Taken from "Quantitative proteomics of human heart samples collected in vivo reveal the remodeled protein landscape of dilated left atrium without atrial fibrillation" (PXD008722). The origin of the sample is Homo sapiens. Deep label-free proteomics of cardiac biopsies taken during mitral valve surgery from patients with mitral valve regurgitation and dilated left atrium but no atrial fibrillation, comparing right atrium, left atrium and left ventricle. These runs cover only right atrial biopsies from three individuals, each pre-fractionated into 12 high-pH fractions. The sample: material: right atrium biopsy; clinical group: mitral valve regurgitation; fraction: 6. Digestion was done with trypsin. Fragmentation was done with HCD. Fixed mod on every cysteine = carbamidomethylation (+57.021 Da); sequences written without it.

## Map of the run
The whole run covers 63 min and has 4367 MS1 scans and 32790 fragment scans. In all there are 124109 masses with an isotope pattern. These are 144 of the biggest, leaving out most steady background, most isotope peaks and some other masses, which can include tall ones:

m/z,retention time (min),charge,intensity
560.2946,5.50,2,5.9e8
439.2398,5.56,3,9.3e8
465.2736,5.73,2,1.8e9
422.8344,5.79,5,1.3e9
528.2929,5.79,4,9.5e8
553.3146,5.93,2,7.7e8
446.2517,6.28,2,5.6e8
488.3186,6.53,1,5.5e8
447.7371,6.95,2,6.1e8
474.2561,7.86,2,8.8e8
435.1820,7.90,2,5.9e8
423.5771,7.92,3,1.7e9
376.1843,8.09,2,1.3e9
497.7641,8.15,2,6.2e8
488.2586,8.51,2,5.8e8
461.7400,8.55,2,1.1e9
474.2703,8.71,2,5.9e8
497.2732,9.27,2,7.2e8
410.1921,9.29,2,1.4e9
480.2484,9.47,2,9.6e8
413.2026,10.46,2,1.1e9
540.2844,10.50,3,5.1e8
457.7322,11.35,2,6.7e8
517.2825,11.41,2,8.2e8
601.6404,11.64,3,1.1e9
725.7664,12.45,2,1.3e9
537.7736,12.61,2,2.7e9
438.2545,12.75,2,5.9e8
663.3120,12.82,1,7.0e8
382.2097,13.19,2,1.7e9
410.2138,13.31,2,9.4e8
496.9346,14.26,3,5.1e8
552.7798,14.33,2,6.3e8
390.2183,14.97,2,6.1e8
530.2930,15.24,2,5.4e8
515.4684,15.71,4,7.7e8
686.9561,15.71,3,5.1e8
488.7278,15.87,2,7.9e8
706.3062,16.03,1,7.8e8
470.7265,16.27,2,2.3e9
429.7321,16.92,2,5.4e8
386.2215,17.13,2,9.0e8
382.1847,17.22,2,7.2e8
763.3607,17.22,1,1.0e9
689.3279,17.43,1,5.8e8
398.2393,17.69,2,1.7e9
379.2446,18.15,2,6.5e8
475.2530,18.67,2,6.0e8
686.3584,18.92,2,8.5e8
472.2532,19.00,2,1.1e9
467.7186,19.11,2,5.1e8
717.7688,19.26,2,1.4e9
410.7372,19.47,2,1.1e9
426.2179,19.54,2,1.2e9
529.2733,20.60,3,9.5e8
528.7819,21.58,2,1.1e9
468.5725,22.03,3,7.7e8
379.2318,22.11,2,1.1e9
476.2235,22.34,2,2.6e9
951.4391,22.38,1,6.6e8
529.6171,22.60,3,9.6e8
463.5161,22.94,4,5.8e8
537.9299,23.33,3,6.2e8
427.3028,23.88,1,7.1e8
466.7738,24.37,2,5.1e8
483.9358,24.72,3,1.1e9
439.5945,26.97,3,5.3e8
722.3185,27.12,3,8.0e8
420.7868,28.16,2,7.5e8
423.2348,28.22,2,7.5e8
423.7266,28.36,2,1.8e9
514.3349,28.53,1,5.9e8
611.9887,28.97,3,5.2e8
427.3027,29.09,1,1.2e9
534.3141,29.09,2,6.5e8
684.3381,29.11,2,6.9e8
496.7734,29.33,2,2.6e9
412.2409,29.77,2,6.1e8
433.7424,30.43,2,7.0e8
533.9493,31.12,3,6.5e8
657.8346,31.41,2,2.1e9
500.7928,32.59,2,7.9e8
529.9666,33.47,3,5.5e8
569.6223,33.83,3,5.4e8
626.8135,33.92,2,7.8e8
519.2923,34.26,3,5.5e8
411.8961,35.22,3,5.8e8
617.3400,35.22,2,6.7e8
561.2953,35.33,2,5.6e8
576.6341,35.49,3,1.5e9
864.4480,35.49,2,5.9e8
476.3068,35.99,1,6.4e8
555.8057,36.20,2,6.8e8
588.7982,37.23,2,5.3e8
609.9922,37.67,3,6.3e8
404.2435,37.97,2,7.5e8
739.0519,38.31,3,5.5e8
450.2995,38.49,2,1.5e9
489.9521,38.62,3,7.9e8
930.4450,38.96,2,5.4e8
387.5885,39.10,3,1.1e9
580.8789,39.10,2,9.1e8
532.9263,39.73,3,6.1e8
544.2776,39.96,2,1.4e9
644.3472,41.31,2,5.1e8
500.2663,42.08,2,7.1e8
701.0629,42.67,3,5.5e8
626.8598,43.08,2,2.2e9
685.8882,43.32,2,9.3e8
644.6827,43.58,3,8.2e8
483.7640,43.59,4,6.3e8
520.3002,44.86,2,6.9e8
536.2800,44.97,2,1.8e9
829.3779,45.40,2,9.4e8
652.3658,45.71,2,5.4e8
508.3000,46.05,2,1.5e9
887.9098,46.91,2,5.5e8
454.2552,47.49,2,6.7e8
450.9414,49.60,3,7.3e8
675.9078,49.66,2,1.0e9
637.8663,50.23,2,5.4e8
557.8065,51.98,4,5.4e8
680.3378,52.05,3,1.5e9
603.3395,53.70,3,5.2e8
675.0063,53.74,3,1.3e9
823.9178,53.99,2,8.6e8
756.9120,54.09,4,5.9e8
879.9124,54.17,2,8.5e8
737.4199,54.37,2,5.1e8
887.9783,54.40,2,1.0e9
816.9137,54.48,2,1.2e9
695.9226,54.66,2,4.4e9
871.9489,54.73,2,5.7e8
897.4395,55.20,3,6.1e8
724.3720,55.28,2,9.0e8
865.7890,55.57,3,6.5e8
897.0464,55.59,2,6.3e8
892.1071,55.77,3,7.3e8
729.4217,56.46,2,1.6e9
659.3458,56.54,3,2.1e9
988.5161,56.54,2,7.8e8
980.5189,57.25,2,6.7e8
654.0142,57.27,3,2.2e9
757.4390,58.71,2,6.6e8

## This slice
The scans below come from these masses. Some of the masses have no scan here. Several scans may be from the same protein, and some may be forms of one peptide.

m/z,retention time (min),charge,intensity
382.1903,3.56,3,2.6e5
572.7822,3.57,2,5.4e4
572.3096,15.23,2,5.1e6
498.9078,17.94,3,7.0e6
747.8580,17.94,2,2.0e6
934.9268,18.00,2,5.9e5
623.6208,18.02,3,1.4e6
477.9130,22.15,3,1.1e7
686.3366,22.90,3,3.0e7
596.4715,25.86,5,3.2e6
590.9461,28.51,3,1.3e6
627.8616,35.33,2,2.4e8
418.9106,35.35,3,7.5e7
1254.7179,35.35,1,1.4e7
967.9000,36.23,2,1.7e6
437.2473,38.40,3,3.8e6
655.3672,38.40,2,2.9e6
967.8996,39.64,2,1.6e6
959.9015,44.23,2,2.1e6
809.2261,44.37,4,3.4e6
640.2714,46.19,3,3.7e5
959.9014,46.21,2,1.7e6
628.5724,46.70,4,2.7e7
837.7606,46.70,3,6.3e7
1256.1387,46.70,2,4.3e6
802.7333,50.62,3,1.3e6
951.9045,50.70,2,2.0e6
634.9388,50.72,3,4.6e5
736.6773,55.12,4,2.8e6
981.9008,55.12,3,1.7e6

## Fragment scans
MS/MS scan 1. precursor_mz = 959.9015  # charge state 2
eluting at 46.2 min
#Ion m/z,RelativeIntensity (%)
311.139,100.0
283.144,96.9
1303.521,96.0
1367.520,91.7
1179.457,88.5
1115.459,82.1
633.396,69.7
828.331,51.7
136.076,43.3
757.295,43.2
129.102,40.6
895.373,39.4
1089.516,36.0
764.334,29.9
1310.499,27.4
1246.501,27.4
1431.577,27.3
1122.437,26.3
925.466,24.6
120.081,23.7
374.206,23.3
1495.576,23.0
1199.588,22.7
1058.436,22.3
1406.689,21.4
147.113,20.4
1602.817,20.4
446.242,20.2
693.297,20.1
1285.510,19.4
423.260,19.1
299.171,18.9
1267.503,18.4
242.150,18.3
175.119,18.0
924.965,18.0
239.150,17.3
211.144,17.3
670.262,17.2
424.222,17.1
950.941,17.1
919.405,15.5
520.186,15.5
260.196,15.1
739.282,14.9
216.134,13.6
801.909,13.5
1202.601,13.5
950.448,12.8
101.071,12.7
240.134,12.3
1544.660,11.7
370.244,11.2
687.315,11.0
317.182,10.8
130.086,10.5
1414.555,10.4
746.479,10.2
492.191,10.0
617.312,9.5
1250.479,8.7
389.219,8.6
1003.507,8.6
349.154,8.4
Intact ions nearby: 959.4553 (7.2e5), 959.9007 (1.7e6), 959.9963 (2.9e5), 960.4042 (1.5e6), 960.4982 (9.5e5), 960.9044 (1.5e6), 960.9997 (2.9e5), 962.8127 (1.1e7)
Ranking:
1. YFLQGMGYMASSCM(ox)TR, 99%
Protein: Protein NDRG2 (NDRG2, Q9UN36)
Ion assignments: Imm-Q (101.07), Imm-F (120.08), Imm-Y (136.08), y1 (175.12), a2 (283.14), internal LQG (299.17), b2 (311.14), internal FLQ (389.22), b3 (424.22), internal FLQG (446.24), y5 (670.26), y6-CH4SO (693.30), y6-H2O (739.28), y6 (757.30), y7-CH4SO (764.33), y7 (828.33), y8-CH4SO (895.37), y9-CH4SO (1058.44), y10-CH4SO (1115.46), y9 (1122.44), y10 (1179.46), y11-CH4SO (1246.50), y12-CH4SO (1303.52), y11 (1310.50), y12 (1367.52), y13-CH4SO (1431.58), y13 (1495.58), y14-CH4SO (1544.66)

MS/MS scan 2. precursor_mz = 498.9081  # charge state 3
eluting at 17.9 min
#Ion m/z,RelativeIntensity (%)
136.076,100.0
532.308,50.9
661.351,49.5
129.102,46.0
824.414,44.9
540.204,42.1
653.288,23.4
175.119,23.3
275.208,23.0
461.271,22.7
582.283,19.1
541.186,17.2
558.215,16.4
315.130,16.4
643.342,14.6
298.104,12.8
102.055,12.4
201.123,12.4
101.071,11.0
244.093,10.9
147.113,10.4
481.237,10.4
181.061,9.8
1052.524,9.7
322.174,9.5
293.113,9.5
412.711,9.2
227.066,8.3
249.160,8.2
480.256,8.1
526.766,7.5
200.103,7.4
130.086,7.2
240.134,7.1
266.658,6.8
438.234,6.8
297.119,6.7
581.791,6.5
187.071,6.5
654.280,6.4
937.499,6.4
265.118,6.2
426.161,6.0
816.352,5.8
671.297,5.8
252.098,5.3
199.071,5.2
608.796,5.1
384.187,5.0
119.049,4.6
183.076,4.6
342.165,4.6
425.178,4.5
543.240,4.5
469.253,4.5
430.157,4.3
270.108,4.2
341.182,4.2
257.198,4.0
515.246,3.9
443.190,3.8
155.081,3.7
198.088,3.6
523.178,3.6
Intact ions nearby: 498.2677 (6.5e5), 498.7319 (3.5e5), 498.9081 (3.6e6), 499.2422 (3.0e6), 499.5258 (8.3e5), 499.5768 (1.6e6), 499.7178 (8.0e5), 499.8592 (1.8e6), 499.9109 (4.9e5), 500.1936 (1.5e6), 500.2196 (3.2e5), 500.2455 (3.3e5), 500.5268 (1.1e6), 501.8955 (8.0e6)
Ranking:
1. QDAQDLYEAGEKK, 99%
Protein: Annexin A4 (ANXA4, P09525)
Ion assignments: a1 (101.07), Imm-E (102.06), y1-H2O (129.10), y1-NH3 (130.09), Imm-Y (136.08), y1 (147.11), internal DA (187.07), internal AQ (200.10), b2-NH3 (227.07), b2 (244.09), y2-H2O (257.20), internal YE-CO (265.12), y5^2+ (266.66), y2 (275.21), internal YE (293.11), b3-H2O (297.12), b3-NH3 (298.10), b3 (315.13), y6-H2O^2+ (322.17), y7^2+ (412.71), b4-H2O (425.18), b4-NH3 (426.16), internal DAQD (430.16), b4 (443.19), y4 (461.27), y8^2+ (469.25), y9^2+ (526.77), y5 (532.31), b5-H2O (540.20), b5-NH3 (541.19), b5 (558.22), y10-H2O^2+ (581.79), y10-NH3^2+ (582.28), y6-H2O (643.34), b6-H2O (653.29), y6 (661.35), b6 (671.30), b7-H2O (816.35), y7 (824.41), y8 (937.50), y9 (1052.52)

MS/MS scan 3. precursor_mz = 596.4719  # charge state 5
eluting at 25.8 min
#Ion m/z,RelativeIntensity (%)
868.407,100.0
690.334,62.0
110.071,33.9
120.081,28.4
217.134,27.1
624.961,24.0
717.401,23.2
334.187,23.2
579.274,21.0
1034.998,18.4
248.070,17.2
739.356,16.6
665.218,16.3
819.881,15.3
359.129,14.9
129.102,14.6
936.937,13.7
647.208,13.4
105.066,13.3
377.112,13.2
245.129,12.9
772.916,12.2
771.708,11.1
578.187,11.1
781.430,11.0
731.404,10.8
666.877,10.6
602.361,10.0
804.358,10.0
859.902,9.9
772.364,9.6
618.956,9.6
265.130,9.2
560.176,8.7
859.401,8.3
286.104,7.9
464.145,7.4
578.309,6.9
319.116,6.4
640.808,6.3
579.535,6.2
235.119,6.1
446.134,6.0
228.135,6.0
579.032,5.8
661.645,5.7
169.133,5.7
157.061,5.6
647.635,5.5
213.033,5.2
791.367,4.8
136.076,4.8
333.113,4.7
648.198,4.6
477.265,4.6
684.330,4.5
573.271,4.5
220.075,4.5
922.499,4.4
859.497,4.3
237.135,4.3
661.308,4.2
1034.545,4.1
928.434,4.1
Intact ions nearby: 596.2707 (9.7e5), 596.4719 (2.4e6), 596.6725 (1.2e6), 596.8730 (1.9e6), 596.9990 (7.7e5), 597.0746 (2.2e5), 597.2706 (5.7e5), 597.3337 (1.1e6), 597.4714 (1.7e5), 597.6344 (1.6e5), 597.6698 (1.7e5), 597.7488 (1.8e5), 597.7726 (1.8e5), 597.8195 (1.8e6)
Ranking:
1. SCESNSPFPVHPGTAECCTKEGLERK picked at isotope +1, 99%
Protein: Vitamin D-binding protein (GC, P02774)
Ion assignments: Imm-H (110.07), Imm-F (120.08), y1-H2O (129.10), internal PF-CO (217.13), a2 (220.08), internal HP (235.12), internal VH (237.14), internal PF (245.13), b2 (248.07), internal PVH (334.19), b3 (377.11), b4-H2O (446.13), b4 (464.15), b5-H2O (560.18), b5 (578.19), internal PFPVH (578.31), y15^3+ (579.27), y5 (602.36), y16^3+ (624.96), y10^2+ (640.81), b6-H2O (647.21), b6-NH3 (648.20), b6 (665.22), y18^3+ (690.33), y6 (731.40), y19^3+ (739.36), y20^3+ (771.71), y13^2+ (791.37), y14^2+ (819.88), y15-H2O^2+ (859.40), y7 (859.50), y15-NH3^2+ (859.90), y15^2+ (868.41), y16^2+ (936.94), y18^2+ (1035.00)

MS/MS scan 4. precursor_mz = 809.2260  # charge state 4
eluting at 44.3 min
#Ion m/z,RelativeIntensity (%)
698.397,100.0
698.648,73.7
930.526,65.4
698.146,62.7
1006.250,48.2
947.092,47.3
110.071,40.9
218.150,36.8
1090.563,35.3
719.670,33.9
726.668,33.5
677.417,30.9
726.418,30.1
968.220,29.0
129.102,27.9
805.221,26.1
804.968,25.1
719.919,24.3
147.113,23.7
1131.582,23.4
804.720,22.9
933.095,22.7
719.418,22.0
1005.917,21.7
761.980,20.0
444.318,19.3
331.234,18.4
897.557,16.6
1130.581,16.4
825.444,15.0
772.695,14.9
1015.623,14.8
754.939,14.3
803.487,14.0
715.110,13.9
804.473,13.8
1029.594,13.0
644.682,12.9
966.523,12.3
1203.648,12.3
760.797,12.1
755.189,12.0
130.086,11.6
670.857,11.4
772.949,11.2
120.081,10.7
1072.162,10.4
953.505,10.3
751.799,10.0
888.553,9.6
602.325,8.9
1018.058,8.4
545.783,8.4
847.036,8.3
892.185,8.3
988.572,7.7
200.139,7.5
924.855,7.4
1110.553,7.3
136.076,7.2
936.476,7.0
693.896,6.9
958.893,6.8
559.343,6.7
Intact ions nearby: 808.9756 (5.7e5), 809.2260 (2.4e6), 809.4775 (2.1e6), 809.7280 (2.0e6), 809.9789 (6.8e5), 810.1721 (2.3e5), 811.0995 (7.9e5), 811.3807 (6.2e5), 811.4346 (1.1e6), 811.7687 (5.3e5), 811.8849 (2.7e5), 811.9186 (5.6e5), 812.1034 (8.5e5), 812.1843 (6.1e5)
Ranking:
1. LRLVGRPPLPVPAVGIGTVHLHQHEDILAK picked at isotope +1, 99%
Protein: 2-oxoadipate dehydrogenase complex component E1 (DHTKD1, Q96HY7)
Ion assignments: Imm-H (110.07), y1-H2O (129.10), y1-NH3 (130.09), y1 (147.11), y2-H2O (200.14), y2 (218.15), y3 (331.23), y4 (444.32), y9^2+ (545.78), y5 (559.34), y10^2+ (602.33), y11^2+ (670.86), b20^3+ (677.42), b21^3+ (715.11), b22^3+ (760.80), b15^2+ (761.98), b23^3+ (803.49), precursor-H2O^4+ (804.47), precursor-NH3^4+ (804.72), precursor-NH3^4+ 13C (804.97), precursor-NH3^4+ 13C2 (805.22), y7 (825.44), b17^2+ (847.04), b18-H2O^2+ (888.55), b25^3+ (892.19), b18^2+ (897.56), b26^3+ (930.53), y8-NH3 (936.48), b19^2+ (947.09), y8 (953.51), b27^3+ (968.22), y28^3+ (988.57), b28^3+ (1005.92), b28^3+ 13C (1006.25), b20^2+ (1015.62), y19^2+ (1018.06), b29^3+ (1029.59), b21^2+ (1072.16), y9 (1090.56), y10 (1203.65)

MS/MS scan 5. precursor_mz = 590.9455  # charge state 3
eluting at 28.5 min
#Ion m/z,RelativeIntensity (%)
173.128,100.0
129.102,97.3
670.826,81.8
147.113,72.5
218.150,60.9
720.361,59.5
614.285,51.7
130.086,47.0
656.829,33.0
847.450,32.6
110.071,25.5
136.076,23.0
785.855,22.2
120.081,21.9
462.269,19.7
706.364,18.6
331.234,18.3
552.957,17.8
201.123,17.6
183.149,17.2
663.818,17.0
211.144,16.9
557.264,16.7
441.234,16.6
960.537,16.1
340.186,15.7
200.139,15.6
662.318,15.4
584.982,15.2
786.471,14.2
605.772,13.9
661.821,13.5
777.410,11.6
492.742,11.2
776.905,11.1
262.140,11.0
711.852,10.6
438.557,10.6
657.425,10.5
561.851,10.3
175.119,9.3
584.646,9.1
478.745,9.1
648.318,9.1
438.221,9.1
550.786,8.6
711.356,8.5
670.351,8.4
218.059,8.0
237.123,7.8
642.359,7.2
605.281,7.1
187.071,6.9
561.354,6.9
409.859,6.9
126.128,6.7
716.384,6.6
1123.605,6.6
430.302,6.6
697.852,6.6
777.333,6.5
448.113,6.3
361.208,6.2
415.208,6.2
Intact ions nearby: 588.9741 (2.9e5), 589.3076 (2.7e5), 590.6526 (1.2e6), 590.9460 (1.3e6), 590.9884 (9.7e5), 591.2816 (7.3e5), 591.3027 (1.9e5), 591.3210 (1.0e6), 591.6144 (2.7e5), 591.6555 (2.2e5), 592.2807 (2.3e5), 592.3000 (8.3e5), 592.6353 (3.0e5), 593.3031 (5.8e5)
Ranking:
1. SIGCDDYLGSDKVVDK, 90%
Protein: Thrombospondin type-1 domain-containing protein 4 (THSD4, Q6ZMP0)
Ion assignments: y1-H2O (129.10), y1-NH3 (130.09), Imm-Y (136.08), y1 (147.11), a2 (173.13), b2 (201.12), y2 (262.14), y3 (361.21), internal GCDD (448.11), y14^2+ (785.86), y8 (847.45), y9 (960.54), y10 (1123.61)

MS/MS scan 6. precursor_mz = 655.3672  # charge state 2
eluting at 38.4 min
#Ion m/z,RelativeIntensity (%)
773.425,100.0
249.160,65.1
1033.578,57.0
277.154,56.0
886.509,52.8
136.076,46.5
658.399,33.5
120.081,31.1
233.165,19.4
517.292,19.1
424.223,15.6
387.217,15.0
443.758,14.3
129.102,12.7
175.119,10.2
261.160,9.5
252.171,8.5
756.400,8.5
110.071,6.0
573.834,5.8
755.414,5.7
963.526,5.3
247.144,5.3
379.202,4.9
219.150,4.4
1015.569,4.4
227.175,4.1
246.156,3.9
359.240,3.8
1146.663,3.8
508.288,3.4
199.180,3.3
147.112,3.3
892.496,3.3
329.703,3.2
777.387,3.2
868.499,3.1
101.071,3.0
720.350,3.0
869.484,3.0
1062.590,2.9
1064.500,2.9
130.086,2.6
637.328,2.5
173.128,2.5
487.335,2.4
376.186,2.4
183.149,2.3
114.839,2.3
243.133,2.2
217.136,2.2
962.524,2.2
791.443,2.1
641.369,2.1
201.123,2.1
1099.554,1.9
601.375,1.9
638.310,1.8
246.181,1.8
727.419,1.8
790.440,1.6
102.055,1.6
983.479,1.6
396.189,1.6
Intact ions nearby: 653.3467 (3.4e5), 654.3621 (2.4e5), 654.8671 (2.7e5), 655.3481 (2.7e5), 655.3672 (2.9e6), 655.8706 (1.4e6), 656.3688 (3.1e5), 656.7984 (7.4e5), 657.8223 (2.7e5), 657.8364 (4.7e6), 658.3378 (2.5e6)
Ranking:
1. YLFLN(deam)GNKLAR, 99%
Protein: Leucine-rich alpha-2-glycoprotein (LRG1, P02750)
Ion assignments: Imm-F (120.08), Imm-Y (136.08), y1 (175.12), internal LF-CO (233.17), y2 (246.16), a2 (249.16), internal LF (261.16), b2 (277.15), y6^2+ (329.70), y3 (359.24), internal FLN(deam) (376.19), y7^2+ (387.22), b3 (424.22), y8^2+ (443.76), y4 (487.34), y9^2+ (517.29), y10^2+ (573.83), y5 (601.38), y6-NH3 (641.37), y6 (658.40), y7-NH3 (756.40), y7 (773.43), y8-NH3 (869.48), y8 (886.51), y9 (1033.58), y10 (1146.66)

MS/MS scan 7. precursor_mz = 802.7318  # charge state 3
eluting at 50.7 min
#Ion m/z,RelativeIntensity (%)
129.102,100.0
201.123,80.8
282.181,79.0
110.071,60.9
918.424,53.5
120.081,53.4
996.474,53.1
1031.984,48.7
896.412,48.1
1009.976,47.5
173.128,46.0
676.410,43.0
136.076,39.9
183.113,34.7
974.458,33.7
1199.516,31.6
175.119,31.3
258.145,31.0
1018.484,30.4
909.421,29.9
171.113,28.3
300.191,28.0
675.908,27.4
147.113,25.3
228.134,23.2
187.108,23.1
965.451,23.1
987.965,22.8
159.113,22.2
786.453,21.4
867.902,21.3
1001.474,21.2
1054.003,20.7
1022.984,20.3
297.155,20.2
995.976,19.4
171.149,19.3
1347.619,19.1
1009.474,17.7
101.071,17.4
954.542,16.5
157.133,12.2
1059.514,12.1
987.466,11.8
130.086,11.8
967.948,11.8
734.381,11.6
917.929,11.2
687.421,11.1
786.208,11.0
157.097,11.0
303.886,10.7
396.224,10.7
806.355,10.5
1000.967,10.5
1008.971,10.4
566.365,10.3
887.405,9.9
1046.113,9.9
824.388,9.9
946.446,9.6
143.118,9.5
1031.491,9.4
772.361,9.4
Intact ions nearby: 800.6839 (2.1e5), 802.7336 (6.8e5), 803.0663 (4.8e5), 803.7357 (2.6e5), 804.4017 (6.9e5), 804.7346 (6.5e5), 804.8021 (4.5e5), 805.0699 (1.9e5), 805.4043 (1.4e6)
Ranking: no reliable match

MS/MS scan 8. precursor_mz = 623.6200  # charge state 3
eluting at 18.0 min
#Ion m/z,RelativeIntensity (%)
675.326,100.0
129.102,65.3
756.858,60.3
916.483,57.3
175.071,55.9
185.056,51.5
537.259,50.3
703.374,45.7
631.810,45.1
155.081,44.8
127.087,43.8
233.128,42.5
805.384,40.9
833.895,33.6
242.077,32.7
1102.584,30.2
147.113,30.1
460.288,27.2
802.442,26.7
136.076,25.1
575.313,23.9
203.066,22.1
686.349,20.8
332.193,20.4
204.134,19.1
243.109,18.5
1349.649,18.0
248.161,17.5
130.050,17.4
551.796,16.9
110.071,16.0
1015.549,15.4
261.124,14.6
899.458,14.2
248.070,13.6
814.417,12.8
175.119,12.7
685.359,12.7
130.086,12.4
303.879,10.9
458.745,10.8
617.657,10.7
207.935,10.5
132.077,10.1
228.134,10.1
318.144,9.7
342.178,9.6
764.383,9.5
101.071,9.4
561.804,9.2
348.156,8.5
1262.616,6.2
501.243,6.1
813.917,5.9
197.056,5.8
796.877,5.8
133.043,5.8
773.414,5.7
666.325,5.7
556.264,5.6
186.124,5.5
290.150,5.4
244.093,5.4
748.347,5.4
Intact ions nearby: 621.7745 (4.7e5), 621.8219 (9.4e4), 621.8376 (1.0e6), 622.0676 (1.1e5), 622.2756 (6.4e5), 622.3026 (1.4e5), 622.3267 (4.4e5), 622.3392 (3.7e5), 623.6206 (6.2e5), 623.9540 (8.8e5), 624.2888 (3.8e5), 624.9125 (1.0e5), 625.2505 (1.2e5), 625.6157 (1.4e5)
Ranking:
1. DSGPYSCSVNVQDKQGK, 99%
Protein: Endothelial cell-selective adhesion molecule (ESAM, Q96AP7)
Ion assignments: Imm-Q (101.07), internal GP-CO (127.09), y1-H2O (129.10), y1-NH3 (130.09), Imm-C(cam) (133.04), Imm-Y (136.08), y1 (147.11), internal GP (155.08), a2 (175.07), b2-H2O (185.06), y2-H2O (186.12), b2 (203.07), y2 (204.13), internal VQ (228.13), internal PY-CO (233.13), b3-H2O (242.08), internal QD (244.09), internal SC (248.07), internal PY (261.12), internal GPY (318.14), y3 (332.19), internal NVQ (342.18), internal PYS (348.16), y8^2+ (458.75), y4 (460.29), y14^3+ (537.26), y10^2+ (551.80), y15^3+ (556.26), y5 (575.31), y11^2+ (631.81), y12-H2O^2+ (666.33), y12^2+ (675.33), y6-H2O (685.36), y6-NH3 (686.35), y6 (703.37), y13-NH3^2+ (748.35), y13^2+ (756.86), y14-NH3^2+ (796.88), y7 (802.44), y14^2+ (805.38), y15^2+ (833.90), y8-NH3 (899.46), y8 (916.48), y9 (1015.55), y10 (1102.58), y11 (1262.62), y12 (1349.65)

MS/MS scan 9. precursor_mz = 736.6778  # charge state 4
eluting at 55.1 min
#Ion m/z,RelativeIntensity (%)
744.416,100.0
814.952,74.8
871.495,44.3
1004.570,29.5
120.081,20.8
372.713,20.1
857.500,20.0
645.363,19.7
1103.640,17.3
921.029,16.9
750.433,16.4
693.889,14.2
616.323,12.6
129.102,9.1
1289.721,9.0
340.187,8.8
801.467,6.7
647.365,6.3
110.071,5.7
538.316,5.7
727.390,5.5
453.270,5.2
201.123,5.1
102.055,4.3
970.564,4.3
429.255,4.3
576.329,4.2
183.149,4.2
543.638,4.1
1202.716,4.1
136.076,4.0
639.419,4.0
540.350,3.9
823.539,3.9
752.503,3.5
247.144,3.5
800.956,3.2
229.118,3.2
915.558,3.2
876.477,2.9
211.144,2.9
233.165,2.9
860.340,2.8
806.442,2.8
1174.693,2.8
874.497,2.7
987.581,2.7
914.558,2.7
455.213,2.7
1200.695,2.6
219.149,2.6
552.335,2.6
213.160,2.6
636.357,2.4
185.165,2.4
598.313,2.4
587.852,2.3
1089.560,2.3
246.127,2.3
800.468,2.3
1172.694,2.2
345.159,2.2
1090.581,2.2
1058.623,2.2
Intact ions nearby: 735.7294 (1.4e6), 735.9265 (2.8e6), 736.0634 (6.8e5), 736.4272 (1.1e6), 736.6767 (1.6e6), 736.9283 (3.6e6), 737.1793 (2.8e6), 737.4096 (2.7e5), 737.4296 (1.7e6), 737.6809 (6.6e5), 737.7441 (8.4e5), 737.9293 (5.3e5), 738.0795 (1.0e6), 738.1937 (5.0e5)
Ranking:
1. KAQLVVIAHDVDPIELVVFLPALCRK, 99%
Protein: Large ribosomal subunit protein eL8 (RPL7A, P62424)
Ion assignments: Imm-E (102.06), Imm-H (110.07), Imm-F (120.08), y1-H2O (129.10), internal PI-CO (183.15), internal LV-CO (185.17), internal PI (211.14), internal LV (213.16), internal VF-CO (219.15), internal VF (247.14), internal PIE (340.19), internal ALC (345.16), y6^2+ (372.71), y7^2+ (429.26), internal PIEL (453.27), internal DPIE (455.21), b10^2+ (538.32), b5 (540.35), b15^3+ (543.64), internal PIELV (552.34), y4 (576.33), b11^2+ (587.85), internal PALCR (598.31), b12-H2O^2+ (636.36), b6 (639.42), b12^2+ (645.36), y5 (647.37), b13^2+ (693.89), y6-NH3 (727.39), y6 (744.42), b14^2+ (750.43), b7 (752.50), b15-NH3^2+ (806.44), b15^2+ (814.95), b8 (823.54), y7 (857.50), b16^2+ (871.50), b17^2+ (921.03), b18^2+ (970.56), y8 (1004.57), y9 (1103.64), b11 (1174.69), y10 (1202.72), b12 (1289.72)

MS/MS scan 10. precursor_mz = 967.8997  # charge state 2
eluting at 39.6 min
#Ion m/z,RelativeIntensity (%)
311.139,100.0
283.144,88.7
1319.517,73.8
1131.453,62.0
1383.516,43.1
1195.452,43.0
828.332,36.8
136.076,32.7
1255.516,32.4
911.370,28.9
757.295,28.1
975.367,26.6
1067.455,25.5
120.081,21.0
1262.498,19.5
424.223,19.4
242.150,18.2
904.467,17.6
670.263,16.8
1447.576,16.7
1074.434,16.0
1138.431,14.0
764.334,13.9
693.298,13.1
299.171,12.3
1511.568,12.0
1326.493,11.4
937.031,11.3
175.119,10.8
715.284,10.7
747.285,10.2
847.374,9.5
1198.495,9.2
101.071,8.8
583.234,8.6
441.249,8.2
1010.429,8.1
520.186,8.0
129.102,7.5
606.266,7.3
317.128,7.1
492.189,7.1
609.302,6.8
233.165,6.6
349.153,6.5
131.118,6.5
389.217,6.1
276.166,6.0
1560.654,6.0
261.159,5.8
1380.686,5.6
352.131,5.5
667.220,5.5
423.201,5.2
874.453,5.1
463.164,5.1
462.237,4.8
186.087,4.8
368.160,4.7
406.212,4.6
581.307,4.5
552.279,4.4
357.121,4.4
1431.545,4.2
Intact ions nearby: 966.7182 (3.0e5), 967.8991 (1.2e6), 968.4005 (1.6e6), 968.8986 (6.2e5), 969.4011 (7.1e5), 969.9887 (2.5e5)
Against scan 1, this peptide measures about 16.00 Da heavier. Recurring here: scan 1's b2, b3, y1, y5, y6 and y7. Shifted by that mass: that scan's y9 to 1138.43, y10 to 1195.45, y11 to 1326.49, y12 to 1383.52, y13 to 1511.57.
Ranking:
1. YFLQGMGYM(ox)ASSCM(ox)TR, 99%
Protein: Protein NDRG2 (NDRG2, Q9UN36)
Ion assignments: Imm-Q (101.07), Imm-F (120.08), Imm-Y (136.08), y1 (175.12), internal QG (186.09), internal FL-CO (233.17), internal LQ (242.15), internal FL (261.16), y2 (276.17), a2 (283.14), internal LQG (299.17), b2 (311.14), internal QGM (317.13), internal MGY (352.13), internal FLQ (389.22), b3-H2O (406.21), y3 (423.20), b3 (424.22), b4 (552.28), a5 (581.31), y4 (583.23), y5-CH4SO (606.27), b5 (609.30), y5 (670.26), y6-CH4SO (693.30), y13-H2O^2+ (747.29), y6 (757.30), y7-CH4SO (764.33), y7 (828.33), y8-CH4SO (911.37), y8 (975.37), y9-CH4SO (1074.43), y10-CH4SO (1131.45), y9 (1138.43), y10 (1195.45), y11-CH4SO (1262.50), y12-CH4SO (1319.52), y11 (1326.49), y12 (1383.52), y13-CH4SO (1447.58), y13 (1511.57), y14-CH4SO (1560.65)

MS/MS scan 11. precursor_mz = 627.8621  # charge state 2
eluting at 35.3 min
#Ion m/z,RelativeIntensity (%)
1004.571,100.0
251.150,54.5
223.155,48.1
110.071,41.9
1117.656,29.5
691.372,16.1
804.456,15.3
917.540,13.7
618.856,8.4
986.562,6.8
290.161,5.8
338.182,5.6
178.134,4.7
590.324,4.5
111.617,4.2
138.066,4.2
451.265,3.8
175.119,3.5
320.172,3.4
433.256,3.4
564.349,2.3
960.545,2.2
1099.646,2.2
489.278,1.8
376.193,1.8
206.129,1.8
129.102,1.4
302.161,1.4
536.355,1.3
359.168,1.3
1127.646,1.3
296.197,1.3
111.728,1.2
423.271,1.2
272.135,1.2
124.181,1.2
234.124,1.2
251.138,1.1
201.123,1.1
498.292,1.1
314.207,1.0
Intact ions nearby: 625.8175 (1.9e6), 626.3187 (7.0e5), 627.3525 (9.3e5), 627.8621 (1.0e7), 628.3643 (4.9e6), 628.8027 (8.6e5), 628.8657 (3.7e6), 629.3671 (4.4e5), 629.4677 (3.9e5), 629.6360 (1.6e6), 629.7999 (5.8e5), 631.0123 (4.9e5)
Ranking:
1. HLSLLTTLSNR, 99%
Protein: Vitamin D-binding protein (GC, P02774)
Ion assignments: Imm-H (110.07), y1 (175.12), internal LS (201.12), a2 (223.16), b2 (251.15), y2-NH3 (272.14), internal LSL-H2O (296.20), internal LSL (314.21), b3-H2O (320.17), b3 (338.18), y3-NH3 (359.17), y3 (376.19), a4 (423.27), b4-H2O (433.26), b4 (451.27), y4 (489.28), a5 (536.36), b5 (564.35), y5 (590.32), precursor-H2O^2+ (618.86), y6 (691.37), y7 (804.46), y8 (917.54), y9-H2O (986.56), y9 (1004.57), y10-H2O (1099.65), y10 (1117.66)

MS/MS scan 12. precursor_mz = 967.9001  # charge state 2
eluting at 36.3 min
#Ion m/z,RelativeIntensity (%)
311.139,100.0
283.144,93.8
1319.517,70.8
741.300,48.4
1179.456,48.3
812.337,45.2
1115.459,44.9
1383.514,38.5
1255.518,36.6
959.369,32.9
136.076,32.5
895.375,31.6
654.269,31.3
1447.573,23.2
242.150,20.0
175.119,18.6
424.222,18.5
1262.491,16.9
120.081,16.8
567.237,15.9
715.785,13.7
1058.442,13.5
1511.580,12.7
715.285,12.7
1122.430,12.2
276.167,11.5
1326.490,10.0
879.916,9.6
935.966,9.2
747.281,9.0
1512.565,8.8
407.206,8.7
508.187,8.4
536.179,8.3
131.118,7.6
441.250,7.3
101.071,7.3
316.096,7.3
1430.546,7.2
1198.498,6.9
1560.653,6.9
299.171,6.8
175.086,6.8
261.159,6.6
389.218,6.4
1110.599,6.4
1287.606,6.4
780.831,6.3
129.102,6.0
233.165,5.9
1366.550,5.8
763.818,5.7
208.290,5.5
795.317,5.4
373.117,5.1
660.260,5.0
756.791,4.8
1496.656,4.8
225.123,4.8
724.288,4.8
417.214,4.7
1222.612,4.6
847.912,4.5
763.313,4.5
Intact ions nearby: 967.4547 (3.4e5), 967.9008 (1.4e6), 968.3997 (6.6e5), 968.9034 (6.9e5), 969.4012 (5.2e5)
Same precursor as scan 10, but 3 min earlier. A modification may sit on another residue here, which would move the fragments between the two sites. Shared peaks include scan 10's b2, b3, y1, y2, y11, y12 and y13.
Ranking:
1. YFLQGM(ox)GYM(ox)ASSCMTR, 99%
Protein: Protein NDRG2 (NDRG2, Q9UN36)
Ion assignments: Imm-Q (101.07), Imm-F (120.08), Imm-Y (136.08), y1 (175.12), internal FL-CO (233.17), internal LQ (242.15), internal FL (261.16), y2 (276.17), a2 (283.14), internal LQG (299.17), b2 (311.14), internal FLQ (389.22), y3 (407.21), b3 (424.22), y4 (567.24), y5 (654.27), y6 (741.30), y13-H2O^2+ (747.28), y7-NH3 (795.32), y7 (812.34), y8-CH4SO (895.38), y8 (959.37), y9-CH4SO (1058.44), y10-CH4SO (1115.46), y9 (1122.43), y10 (1179.46), y11-CH4SO (1262.49), y12-CH4SO (1319.52), y11 (1326.49), y12 (1383.51), y13-CH4SO (1447.57), y13 (1511.58), y14-CH4SO (1560.65)

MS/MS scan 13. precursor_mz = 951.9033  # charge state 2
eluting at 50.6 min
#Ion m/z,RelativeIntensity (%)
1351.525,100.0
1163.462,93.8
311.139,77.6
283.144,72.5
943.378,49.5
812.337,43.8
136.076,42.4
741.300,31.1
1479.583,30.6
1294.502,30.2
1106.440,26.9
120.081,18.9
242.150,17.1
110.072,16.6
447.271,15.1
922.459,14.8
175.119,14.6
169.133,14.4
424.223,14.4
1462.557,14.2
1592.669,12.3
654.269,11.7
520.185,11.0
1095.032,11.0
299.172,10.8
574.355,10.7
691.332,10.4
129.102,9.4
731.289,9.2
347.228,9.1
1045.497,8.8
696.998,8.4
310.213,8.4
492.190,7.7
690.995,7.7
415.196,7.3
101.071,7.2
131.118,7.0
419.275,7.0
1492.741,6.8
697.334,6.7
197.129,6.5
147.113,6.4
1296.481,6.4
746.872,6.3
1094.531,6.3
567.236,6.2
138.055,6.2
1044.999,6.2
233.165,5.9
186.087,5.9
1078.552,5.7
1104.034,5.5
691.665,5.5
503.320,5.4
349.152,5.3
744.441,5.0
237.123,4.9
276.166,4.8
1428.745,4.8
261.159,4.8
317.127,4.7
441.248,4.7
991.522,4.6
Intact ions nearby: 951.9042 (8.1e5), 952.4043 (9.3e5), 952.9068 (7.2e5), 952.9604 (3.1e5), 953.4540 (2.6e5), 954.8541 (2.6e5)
Against scan 1, this peptide measures about 16.00 Da lighter. Shared peaks include that scan's b2, b3 and y1. Moved by the same mass: scan 1's y5 to 654.27, y6 to 741.30, y7 to 812.34, y9 to 1106.44, y10 to 1163.46.
Ranking:
1. YFLQGMGYMASSCMTR, 99%
Protein: Protein NDRG2 (NDRG2, Q9UN36)
Ion assignments: Imm-Q (101.07), Imm-F (120.08), Imm-Y (136.08), y1 (175.12), internal QG (186.09), internal FL-CO (233.17), internal LQ (242.15), internal FL (261.16), y2 (276.17), a2 (283.14), internal LQG (299.17), b2 (311.14), internal QGM (317.13), b3 (424.22), y4 (567.24), y5 (654.27), y13-H2O^2+ (731.29), y6 (741.30), y7 (812.34), y8 (943.38), y9 (1106.44), y10 (1163.46), y11 (1294.50), y12 (1351.53), y13-NH3 (1462.56), y13 (1479.58), y14 (1592.67)

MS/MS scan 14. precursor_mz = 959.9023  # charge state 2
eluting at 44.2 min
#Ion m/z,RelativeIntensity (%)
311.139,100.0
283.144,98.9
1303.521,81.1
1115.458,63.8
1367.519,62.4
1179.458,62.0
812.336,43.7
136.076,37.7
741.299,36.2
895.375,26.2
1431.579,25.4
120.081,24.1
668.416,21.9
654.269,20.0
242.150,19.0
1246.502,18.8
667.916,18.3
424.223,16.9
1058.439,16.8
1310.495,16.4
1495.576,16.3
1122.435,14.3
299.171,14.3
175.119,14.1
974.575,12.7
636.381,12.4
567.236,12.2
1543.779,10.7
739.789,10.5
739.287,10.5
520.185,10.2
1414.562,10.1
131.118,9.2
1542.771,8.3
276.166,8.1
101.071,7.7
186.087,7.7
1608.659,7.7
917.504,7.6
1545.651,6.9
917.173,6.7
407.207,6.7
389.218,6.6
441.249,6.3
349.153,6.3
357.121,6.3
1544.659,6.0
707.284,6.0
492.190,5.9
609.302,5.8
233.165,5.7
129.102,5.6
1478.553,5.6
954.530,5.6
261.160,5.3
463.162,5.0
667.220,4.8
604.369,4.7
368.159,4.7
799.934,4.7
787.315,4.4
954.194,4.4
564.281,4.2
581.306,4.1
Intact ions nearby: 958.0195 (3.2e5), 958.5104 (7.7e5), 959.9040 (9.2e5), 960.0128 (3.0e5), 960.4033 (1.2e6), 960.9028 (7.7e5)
Same precursor as scan 1, but 2 min earlier. A modification may sit on another residue here, which would move the fragments between the two sites. Shared peaks include scan 1's b2, b3, y1, y9, y10, y11, y12 and y13.
Ranking:
1. YFLQGMGYM(ox)ASSCMTR, 99%
Protein: Protein NDRG2 (NDRG2, Q9UN36)
Ion assignments: Imm-Q (101.07), Imm-F (120.08), Imm-Y (136.08), y1 (175.12), internal QG (186.09), internal FL-CO (233.17), internal LQ (242.15), internal FL (261.16), y2 (276.17), a2 (283.14), internal LQG (299.17), b2 (311.14), internal FLQ (389.22), y3 (407.21), b3 (424.22), y4 (567.24), a5 (581.31), b5 (609.30), y5 (654.27), y13-H2O^2+ (739.29), y13-H2O^2+ 13C (739.79), y6 (741.30), y7 (812.34), y8-CH4SO (895.38), y9-CH4SO (1058.44), y10-CH4SO (1115.46), y9 (1122.44), y10 (1179.46), y11-CH4SO (1246.50), y12-CH4SO (1303.52), y11 (1310.50), y12 (1367.52), y13-CH4SO (1431.58), y13-NH3 (1478.55), y13 (1495.58), y14-CH4SO (1544.66), y14-CH4SO 13C (1545.65), y14 (1608.66)

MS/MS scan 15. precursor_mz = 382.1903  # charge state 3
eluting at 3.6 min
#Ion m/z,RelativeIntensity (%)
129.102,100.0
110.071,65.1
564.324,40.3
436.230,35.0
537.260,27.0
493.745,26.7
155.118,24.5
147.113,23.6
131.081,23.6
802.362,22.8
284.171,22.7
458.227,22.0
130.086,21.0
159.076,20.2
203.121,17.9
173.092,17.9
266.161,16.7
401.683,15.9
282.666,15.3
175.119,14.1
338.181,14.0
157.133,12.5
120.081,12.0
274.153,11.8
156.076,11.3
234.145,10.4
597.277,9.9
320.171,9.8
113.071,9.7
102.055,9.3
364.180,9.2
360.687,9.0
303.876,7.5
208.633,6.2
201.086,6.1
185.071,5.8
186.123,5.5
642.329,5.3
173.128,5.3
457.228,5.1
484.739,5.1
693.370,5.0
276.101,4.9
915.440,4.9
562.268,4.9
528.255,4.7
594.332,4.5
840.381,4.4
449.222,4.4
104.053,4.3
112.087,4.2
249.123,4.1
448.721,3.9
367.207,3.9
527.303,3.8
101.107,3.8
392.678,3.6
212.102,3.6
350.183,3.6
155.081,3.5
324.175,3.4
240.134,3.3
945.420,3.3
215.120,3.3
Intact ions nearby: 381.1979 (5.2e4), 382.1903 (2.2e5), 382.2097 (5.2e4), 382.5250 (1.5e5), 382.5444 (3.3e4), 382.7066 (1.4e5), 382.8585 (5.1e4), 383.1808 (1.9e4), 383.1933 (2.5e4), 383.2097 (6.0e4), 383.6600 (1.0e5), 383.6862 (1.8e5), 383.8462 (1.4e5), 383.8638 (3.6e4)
Ranking:
1. ASALCDRHSK, 99%
Protein: Serine/threonine-protein phosphatase 2A 55 kDa regulatory subunit B alpha isoform (PPP2R2A, P63151)
Ion assignments: Imm-K (101.11), Imm-H (110.07), Imm-R-NH3 (112.09), y1-H2O (129.10), y1-NH3 (130.09), a2 (131.08), y1 (147.11), b2 (159.08), b3-H2O (212.10), y2 (234.15), y6-H2O^2+ (392.68), y6^2+ (401.68), y7-H2O^2+ (449.22), y7^2+ (458.23), y8-H2O^2+ (484.74), y8^2+ (493.75), y4 (527.30), y9-H2O^2+ (528.26), y9^2+ (537.26), y5 (642.33), y6 (802.36), y7 (915.44)

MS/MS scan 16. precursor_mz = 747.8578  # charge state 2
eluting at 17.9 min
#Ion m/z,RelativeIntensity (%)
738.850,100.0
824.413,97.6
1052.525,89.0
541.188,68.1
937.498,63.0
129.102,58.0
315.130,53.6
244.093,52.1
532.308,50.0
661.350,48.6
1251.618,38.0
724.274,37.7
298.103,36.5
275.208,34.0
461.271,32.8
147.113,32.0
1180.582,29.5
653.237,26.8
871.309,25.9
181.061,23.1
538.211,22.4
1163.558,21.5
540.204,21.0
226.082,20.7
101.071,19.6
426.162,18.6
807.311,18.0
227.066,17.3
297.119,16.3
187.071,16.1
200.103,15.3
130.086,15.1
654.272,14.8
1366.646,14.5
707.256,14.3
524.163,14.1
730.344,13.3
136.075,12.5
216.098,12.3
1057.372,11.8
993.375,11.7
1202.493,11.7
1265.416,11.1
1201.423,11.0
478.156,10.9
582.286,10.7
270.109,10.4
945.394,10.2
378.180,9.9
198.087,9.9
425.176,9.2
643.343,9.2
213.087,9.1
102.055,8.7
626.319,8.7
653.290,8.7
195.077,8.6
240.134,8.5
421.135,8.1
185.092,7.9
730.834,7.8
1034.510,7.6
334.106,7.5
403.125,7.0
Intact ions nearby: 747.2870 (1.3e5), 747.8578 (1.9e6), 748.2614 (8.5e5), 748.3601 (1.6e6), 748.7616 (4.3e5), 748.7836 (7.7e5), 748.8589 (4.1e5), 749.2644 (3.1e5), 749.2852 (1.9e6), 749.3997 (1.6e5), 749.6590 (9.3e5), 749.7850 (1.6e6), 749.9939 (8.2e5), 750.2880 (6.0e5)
The same neutral mass as scan 2, in a different charge state and at about the same time. Shared peaks include scan 2's y1, y2, y4, y5, y6, y7, y8 and y9.
Ranking:
1. QDAQDLYEAGEKK, 99%
Protein: Annexin A4 (ANXA4, P09525)
Ion assignments: a1 (101.07), Imm-E (102.06), y1-H2O (129.10), y1-NH3 (130.09), Imm-Y (136.08), y1 (147.11), internal DA (187.07), internal AQ (200.10), a2 (216.10), b2-H2O (226.08), b2-NH3 (227.07), b2 (244.09), y2 (275.21), b3-H2O (297.12), b3-NH3 (298.10), b3 (315.13), b4-H2O (425.18), b4-NH3 (426.16), y4 (461.27), y5 (532.31), b5-H2O (540.20), b5-NH3 (541.19), y10-NH3^2+ (582.29), y11^2+ (626.32), y6-H2O (643.34), b6-H2O (653.29), b6-NH3 (654.27), y6 (661.35), precursor-H2O^2+ (738.85), y7 (824.41), y8 (937.50), b8-H2O (945.39), y9-H2O (1034.51), y9 (1052.53), y10-NH3 (1163.56), y10 (1180.58), b11-H2O (1202.49), y11 (1251.62), y12 (1366.65)

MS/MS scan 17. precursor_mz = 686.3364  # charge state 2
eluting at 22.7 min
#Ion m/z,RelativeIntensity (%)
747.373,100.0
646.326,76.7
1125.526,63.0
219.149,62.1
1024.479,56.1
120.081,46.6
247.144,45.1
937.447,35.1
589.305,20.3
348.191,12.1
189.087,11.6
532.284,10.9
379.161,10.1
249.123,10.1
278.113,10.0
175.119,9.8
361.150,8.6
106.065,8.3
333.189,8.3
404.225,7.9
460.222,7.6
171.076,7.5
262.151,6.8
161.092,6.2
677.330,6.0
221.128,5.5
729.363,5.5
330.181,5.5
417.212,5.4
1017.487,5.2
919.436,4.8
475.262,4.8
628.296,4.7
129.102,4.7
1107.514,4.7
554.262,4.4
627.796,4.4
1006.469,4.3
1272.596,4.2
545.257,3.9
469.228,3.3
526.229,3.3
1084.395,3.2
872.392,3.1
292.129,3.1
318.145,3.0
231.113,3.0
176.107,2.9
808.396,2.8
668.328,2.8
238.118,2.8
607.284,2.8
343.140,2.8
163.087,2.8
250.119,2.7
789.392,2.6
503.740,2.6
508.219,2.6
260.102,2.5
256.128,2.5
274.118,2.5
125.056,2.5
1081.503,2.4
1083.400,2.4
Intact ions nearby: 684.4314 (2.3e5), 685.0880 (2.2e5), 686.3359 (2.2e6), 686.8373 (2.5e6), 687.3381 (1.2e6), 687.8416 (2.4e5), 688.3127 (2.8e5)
Ranking: unknown

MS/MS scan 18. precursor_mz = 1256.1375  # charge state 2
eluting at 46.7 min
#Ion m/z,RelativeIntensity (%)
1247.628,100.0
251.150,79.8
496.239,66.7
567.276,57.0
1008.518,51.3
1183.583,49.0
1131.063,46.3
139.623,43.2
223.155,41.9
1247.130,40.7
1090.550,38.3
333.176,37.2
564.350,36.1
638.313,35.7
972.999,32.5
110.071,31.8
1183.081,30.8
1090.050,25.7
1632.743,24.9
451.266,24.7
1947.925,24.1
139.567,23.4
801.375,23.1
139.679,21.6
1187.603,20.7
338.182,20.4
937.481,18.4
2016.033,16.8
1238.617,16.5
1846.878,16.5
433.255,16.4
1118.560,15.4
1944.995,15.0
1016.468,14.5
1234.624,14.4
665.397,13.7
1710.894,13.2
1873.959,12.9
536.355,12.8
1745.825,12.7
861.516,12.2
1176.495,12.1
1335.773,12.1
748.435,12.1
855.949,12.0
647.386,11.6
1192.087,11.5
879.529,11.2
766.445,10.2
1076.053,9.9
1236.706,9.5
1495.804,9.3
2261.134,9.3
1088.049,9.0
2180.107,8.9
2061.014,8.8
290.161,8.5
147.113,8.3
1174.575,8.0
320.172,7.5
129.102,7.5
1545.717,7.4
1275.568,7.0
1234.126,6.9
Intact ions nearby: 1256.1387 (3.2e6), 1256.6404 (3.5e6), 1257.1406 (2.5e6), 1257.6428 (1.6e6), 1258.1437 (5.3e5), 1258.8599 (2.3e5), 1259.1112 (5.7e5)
Compared with scan 11, this peptide measures about 1256.55 Da heavier. Recurring here: scan 11's b2, b3, b4 and b5. Shifted by that mass: that scan's y3 to 1632.74 (y14 here), y4 to 1745.83 (y15 here), y5 to 1846.88 (y16 here), y6 to 1947.93 (y17 here), y7 to 2061.01 (y18 here).
Ranking:
1. HLSLLTTLSNRVCSQYAAYGEK, 99%
Protein: Vitamin D-binding protein (GC, P02774)
Ion assignments: Imm-H (110.07), y1-H2O (129.10), y1 (147.11), a2 (223.16), b2 (251.15), b3-H2O (320.17), y3 (333.18), b3 (338.18), b4-H2O (433.26), b4 (451.27), y4 (496.24), a5 (536.36), b5 (564.35), y5 (567.28), y6 (638.31), b6-H2O (647.39), b6 (665.40), b7-H2O (748.44), b7 (766.45), y7 (801.38), b15^2+ (855.95), b8-H2O (861.52), b8 (879.53), b16^2+ (937.48), b17^2+ (973.00), b18^2+ (1008.52), y9 (1016.47), b19^2+ (1090.05), b19^2+ 13C (1090.55), b20^2+ (1118.56), y20^2+ (1131.06), b21-NH3^2+ (1174.58), y10 (1176.50), b21^2+ (1183.08), b21^2+ 13C (1183.58), y21^2+ (1187.60), b11 (1236.71), precursor-H2O^2+ (1247.13), precursor-NH3^2+ (1247.63), y11 (1275.57), b12 (1335.77), b13 (1495.80), y13 (1545.72), y14 (1632.74), b15 (1710.89), y15 (1745.83), y16 (1846.88), b16 (1873.96), b17 (1945.00), y17 (1947.93), b18 (2016.03), y18 (2061.01), y20 (2261.13)

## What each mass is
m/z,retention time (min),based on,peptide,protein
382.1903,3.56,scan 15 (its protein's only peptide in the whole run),ASALCDRHSK,PPP2R2A (rests on one peptide)
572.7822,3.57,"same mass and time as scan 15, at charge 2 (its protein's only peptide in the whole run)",ASALCDRHSK,PPP2R2A (rests on one peptide)
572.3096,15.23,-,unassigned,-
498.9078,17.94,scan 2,QDAQDLYEAGEKK,ANXA4
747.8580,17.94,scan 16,QDAQDLYEAGEKK,ANXA4
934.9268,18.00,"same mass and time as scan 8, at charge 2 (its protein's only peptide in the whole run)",DSGPYSCSVNVQDKQGK,ESAM (rests on one peptide)
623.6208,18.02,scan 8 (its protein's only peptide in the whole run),DSGPYSCSVNVQDKQGK,ESAM (rests on one peptide)
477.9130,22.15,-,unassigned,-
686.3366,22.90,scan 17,unassigned,-
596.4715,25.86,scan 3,SCESNSPFPVHPGTAECCTKEGLERK picked at isotope +1,GC
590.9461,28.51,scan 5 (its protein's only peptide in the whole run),SIGCDDYLGSDKVVDK,THSD4 (rests on one peptide)
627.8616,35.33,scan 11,HLSLLTTLSNR,GC
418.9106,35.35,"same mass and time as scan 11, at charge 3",HLSLLTTLSNR,GC
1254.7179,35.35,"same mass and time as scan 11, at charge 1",HLSLLTTLSNR,GC
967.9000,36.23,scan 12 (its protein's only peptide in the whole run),YFLQGM(ox)GYM(ox)ASSCMTR,NDRG2 (rests on one peptide)
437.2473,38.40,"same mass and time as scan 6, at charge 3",YLFLN(deam)GNKLAR,LRG1
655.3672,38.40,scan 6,YLFLN(deam)GNKLAR,LRG1
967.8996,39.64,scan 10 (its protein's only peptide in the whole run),YFLQGMGYM(ox)ASSCM(ox)TR,NDRG2 (rests on one peptide)
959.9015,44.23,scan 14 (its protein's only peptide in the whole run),YFLQGMGYM(ox)ASSCMTR,NDRG2 (rests on one peptide)
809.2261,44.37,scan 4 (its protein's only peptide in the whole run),LRLVGRPPLPVPAVGIGTVHLHQHEDILAK picked at isotope +1,DHTKD1 (rests on one peptide)
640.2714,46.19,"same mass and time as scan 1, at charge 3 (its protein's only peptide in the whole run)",YFLQGMGYMASSCM(ox)TR,NDRG2 (rests on one peptide)
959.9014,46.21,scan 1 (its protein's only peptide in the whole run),YFLQGMGYMASSCM(ox)TR,NDRG2 (rests on one peptide)
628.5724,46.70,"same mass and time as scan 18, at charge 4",HLSLLTTLSNRVCSQYAAYGEK,GC
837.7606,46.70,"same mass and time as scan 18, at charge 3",HLSLLTTLSNRVCSQYAAYGEK,GC
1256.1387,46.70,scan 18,HLSLLTTLSNRVCSQYAAYGEK,GC
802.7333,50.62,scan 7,unassigned,-
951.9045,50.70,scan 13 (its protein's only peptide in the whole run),YFLQGMGYMASSCMTR,NDRG2 (rests on one peptide)
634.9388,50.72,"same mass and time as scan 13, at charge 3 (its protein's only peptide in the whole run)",YFLQGMGYMASSCMTR,NDRG2 (rests on one peptide)
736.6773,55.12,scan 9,KAQLVVIAHDVDPIELVVFLPALCRK,RPL7A
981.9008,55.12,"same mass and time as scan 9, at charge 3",KAQLVVIAHDVDPIELVVFLPALCRK,RPL7A

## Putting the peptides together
- Scans 3, 11 and 18: 3 peptides of Vitamin D-binding protein (GC, P02774). These scans cover residues 95-120 and 208-229 of its 474 residues.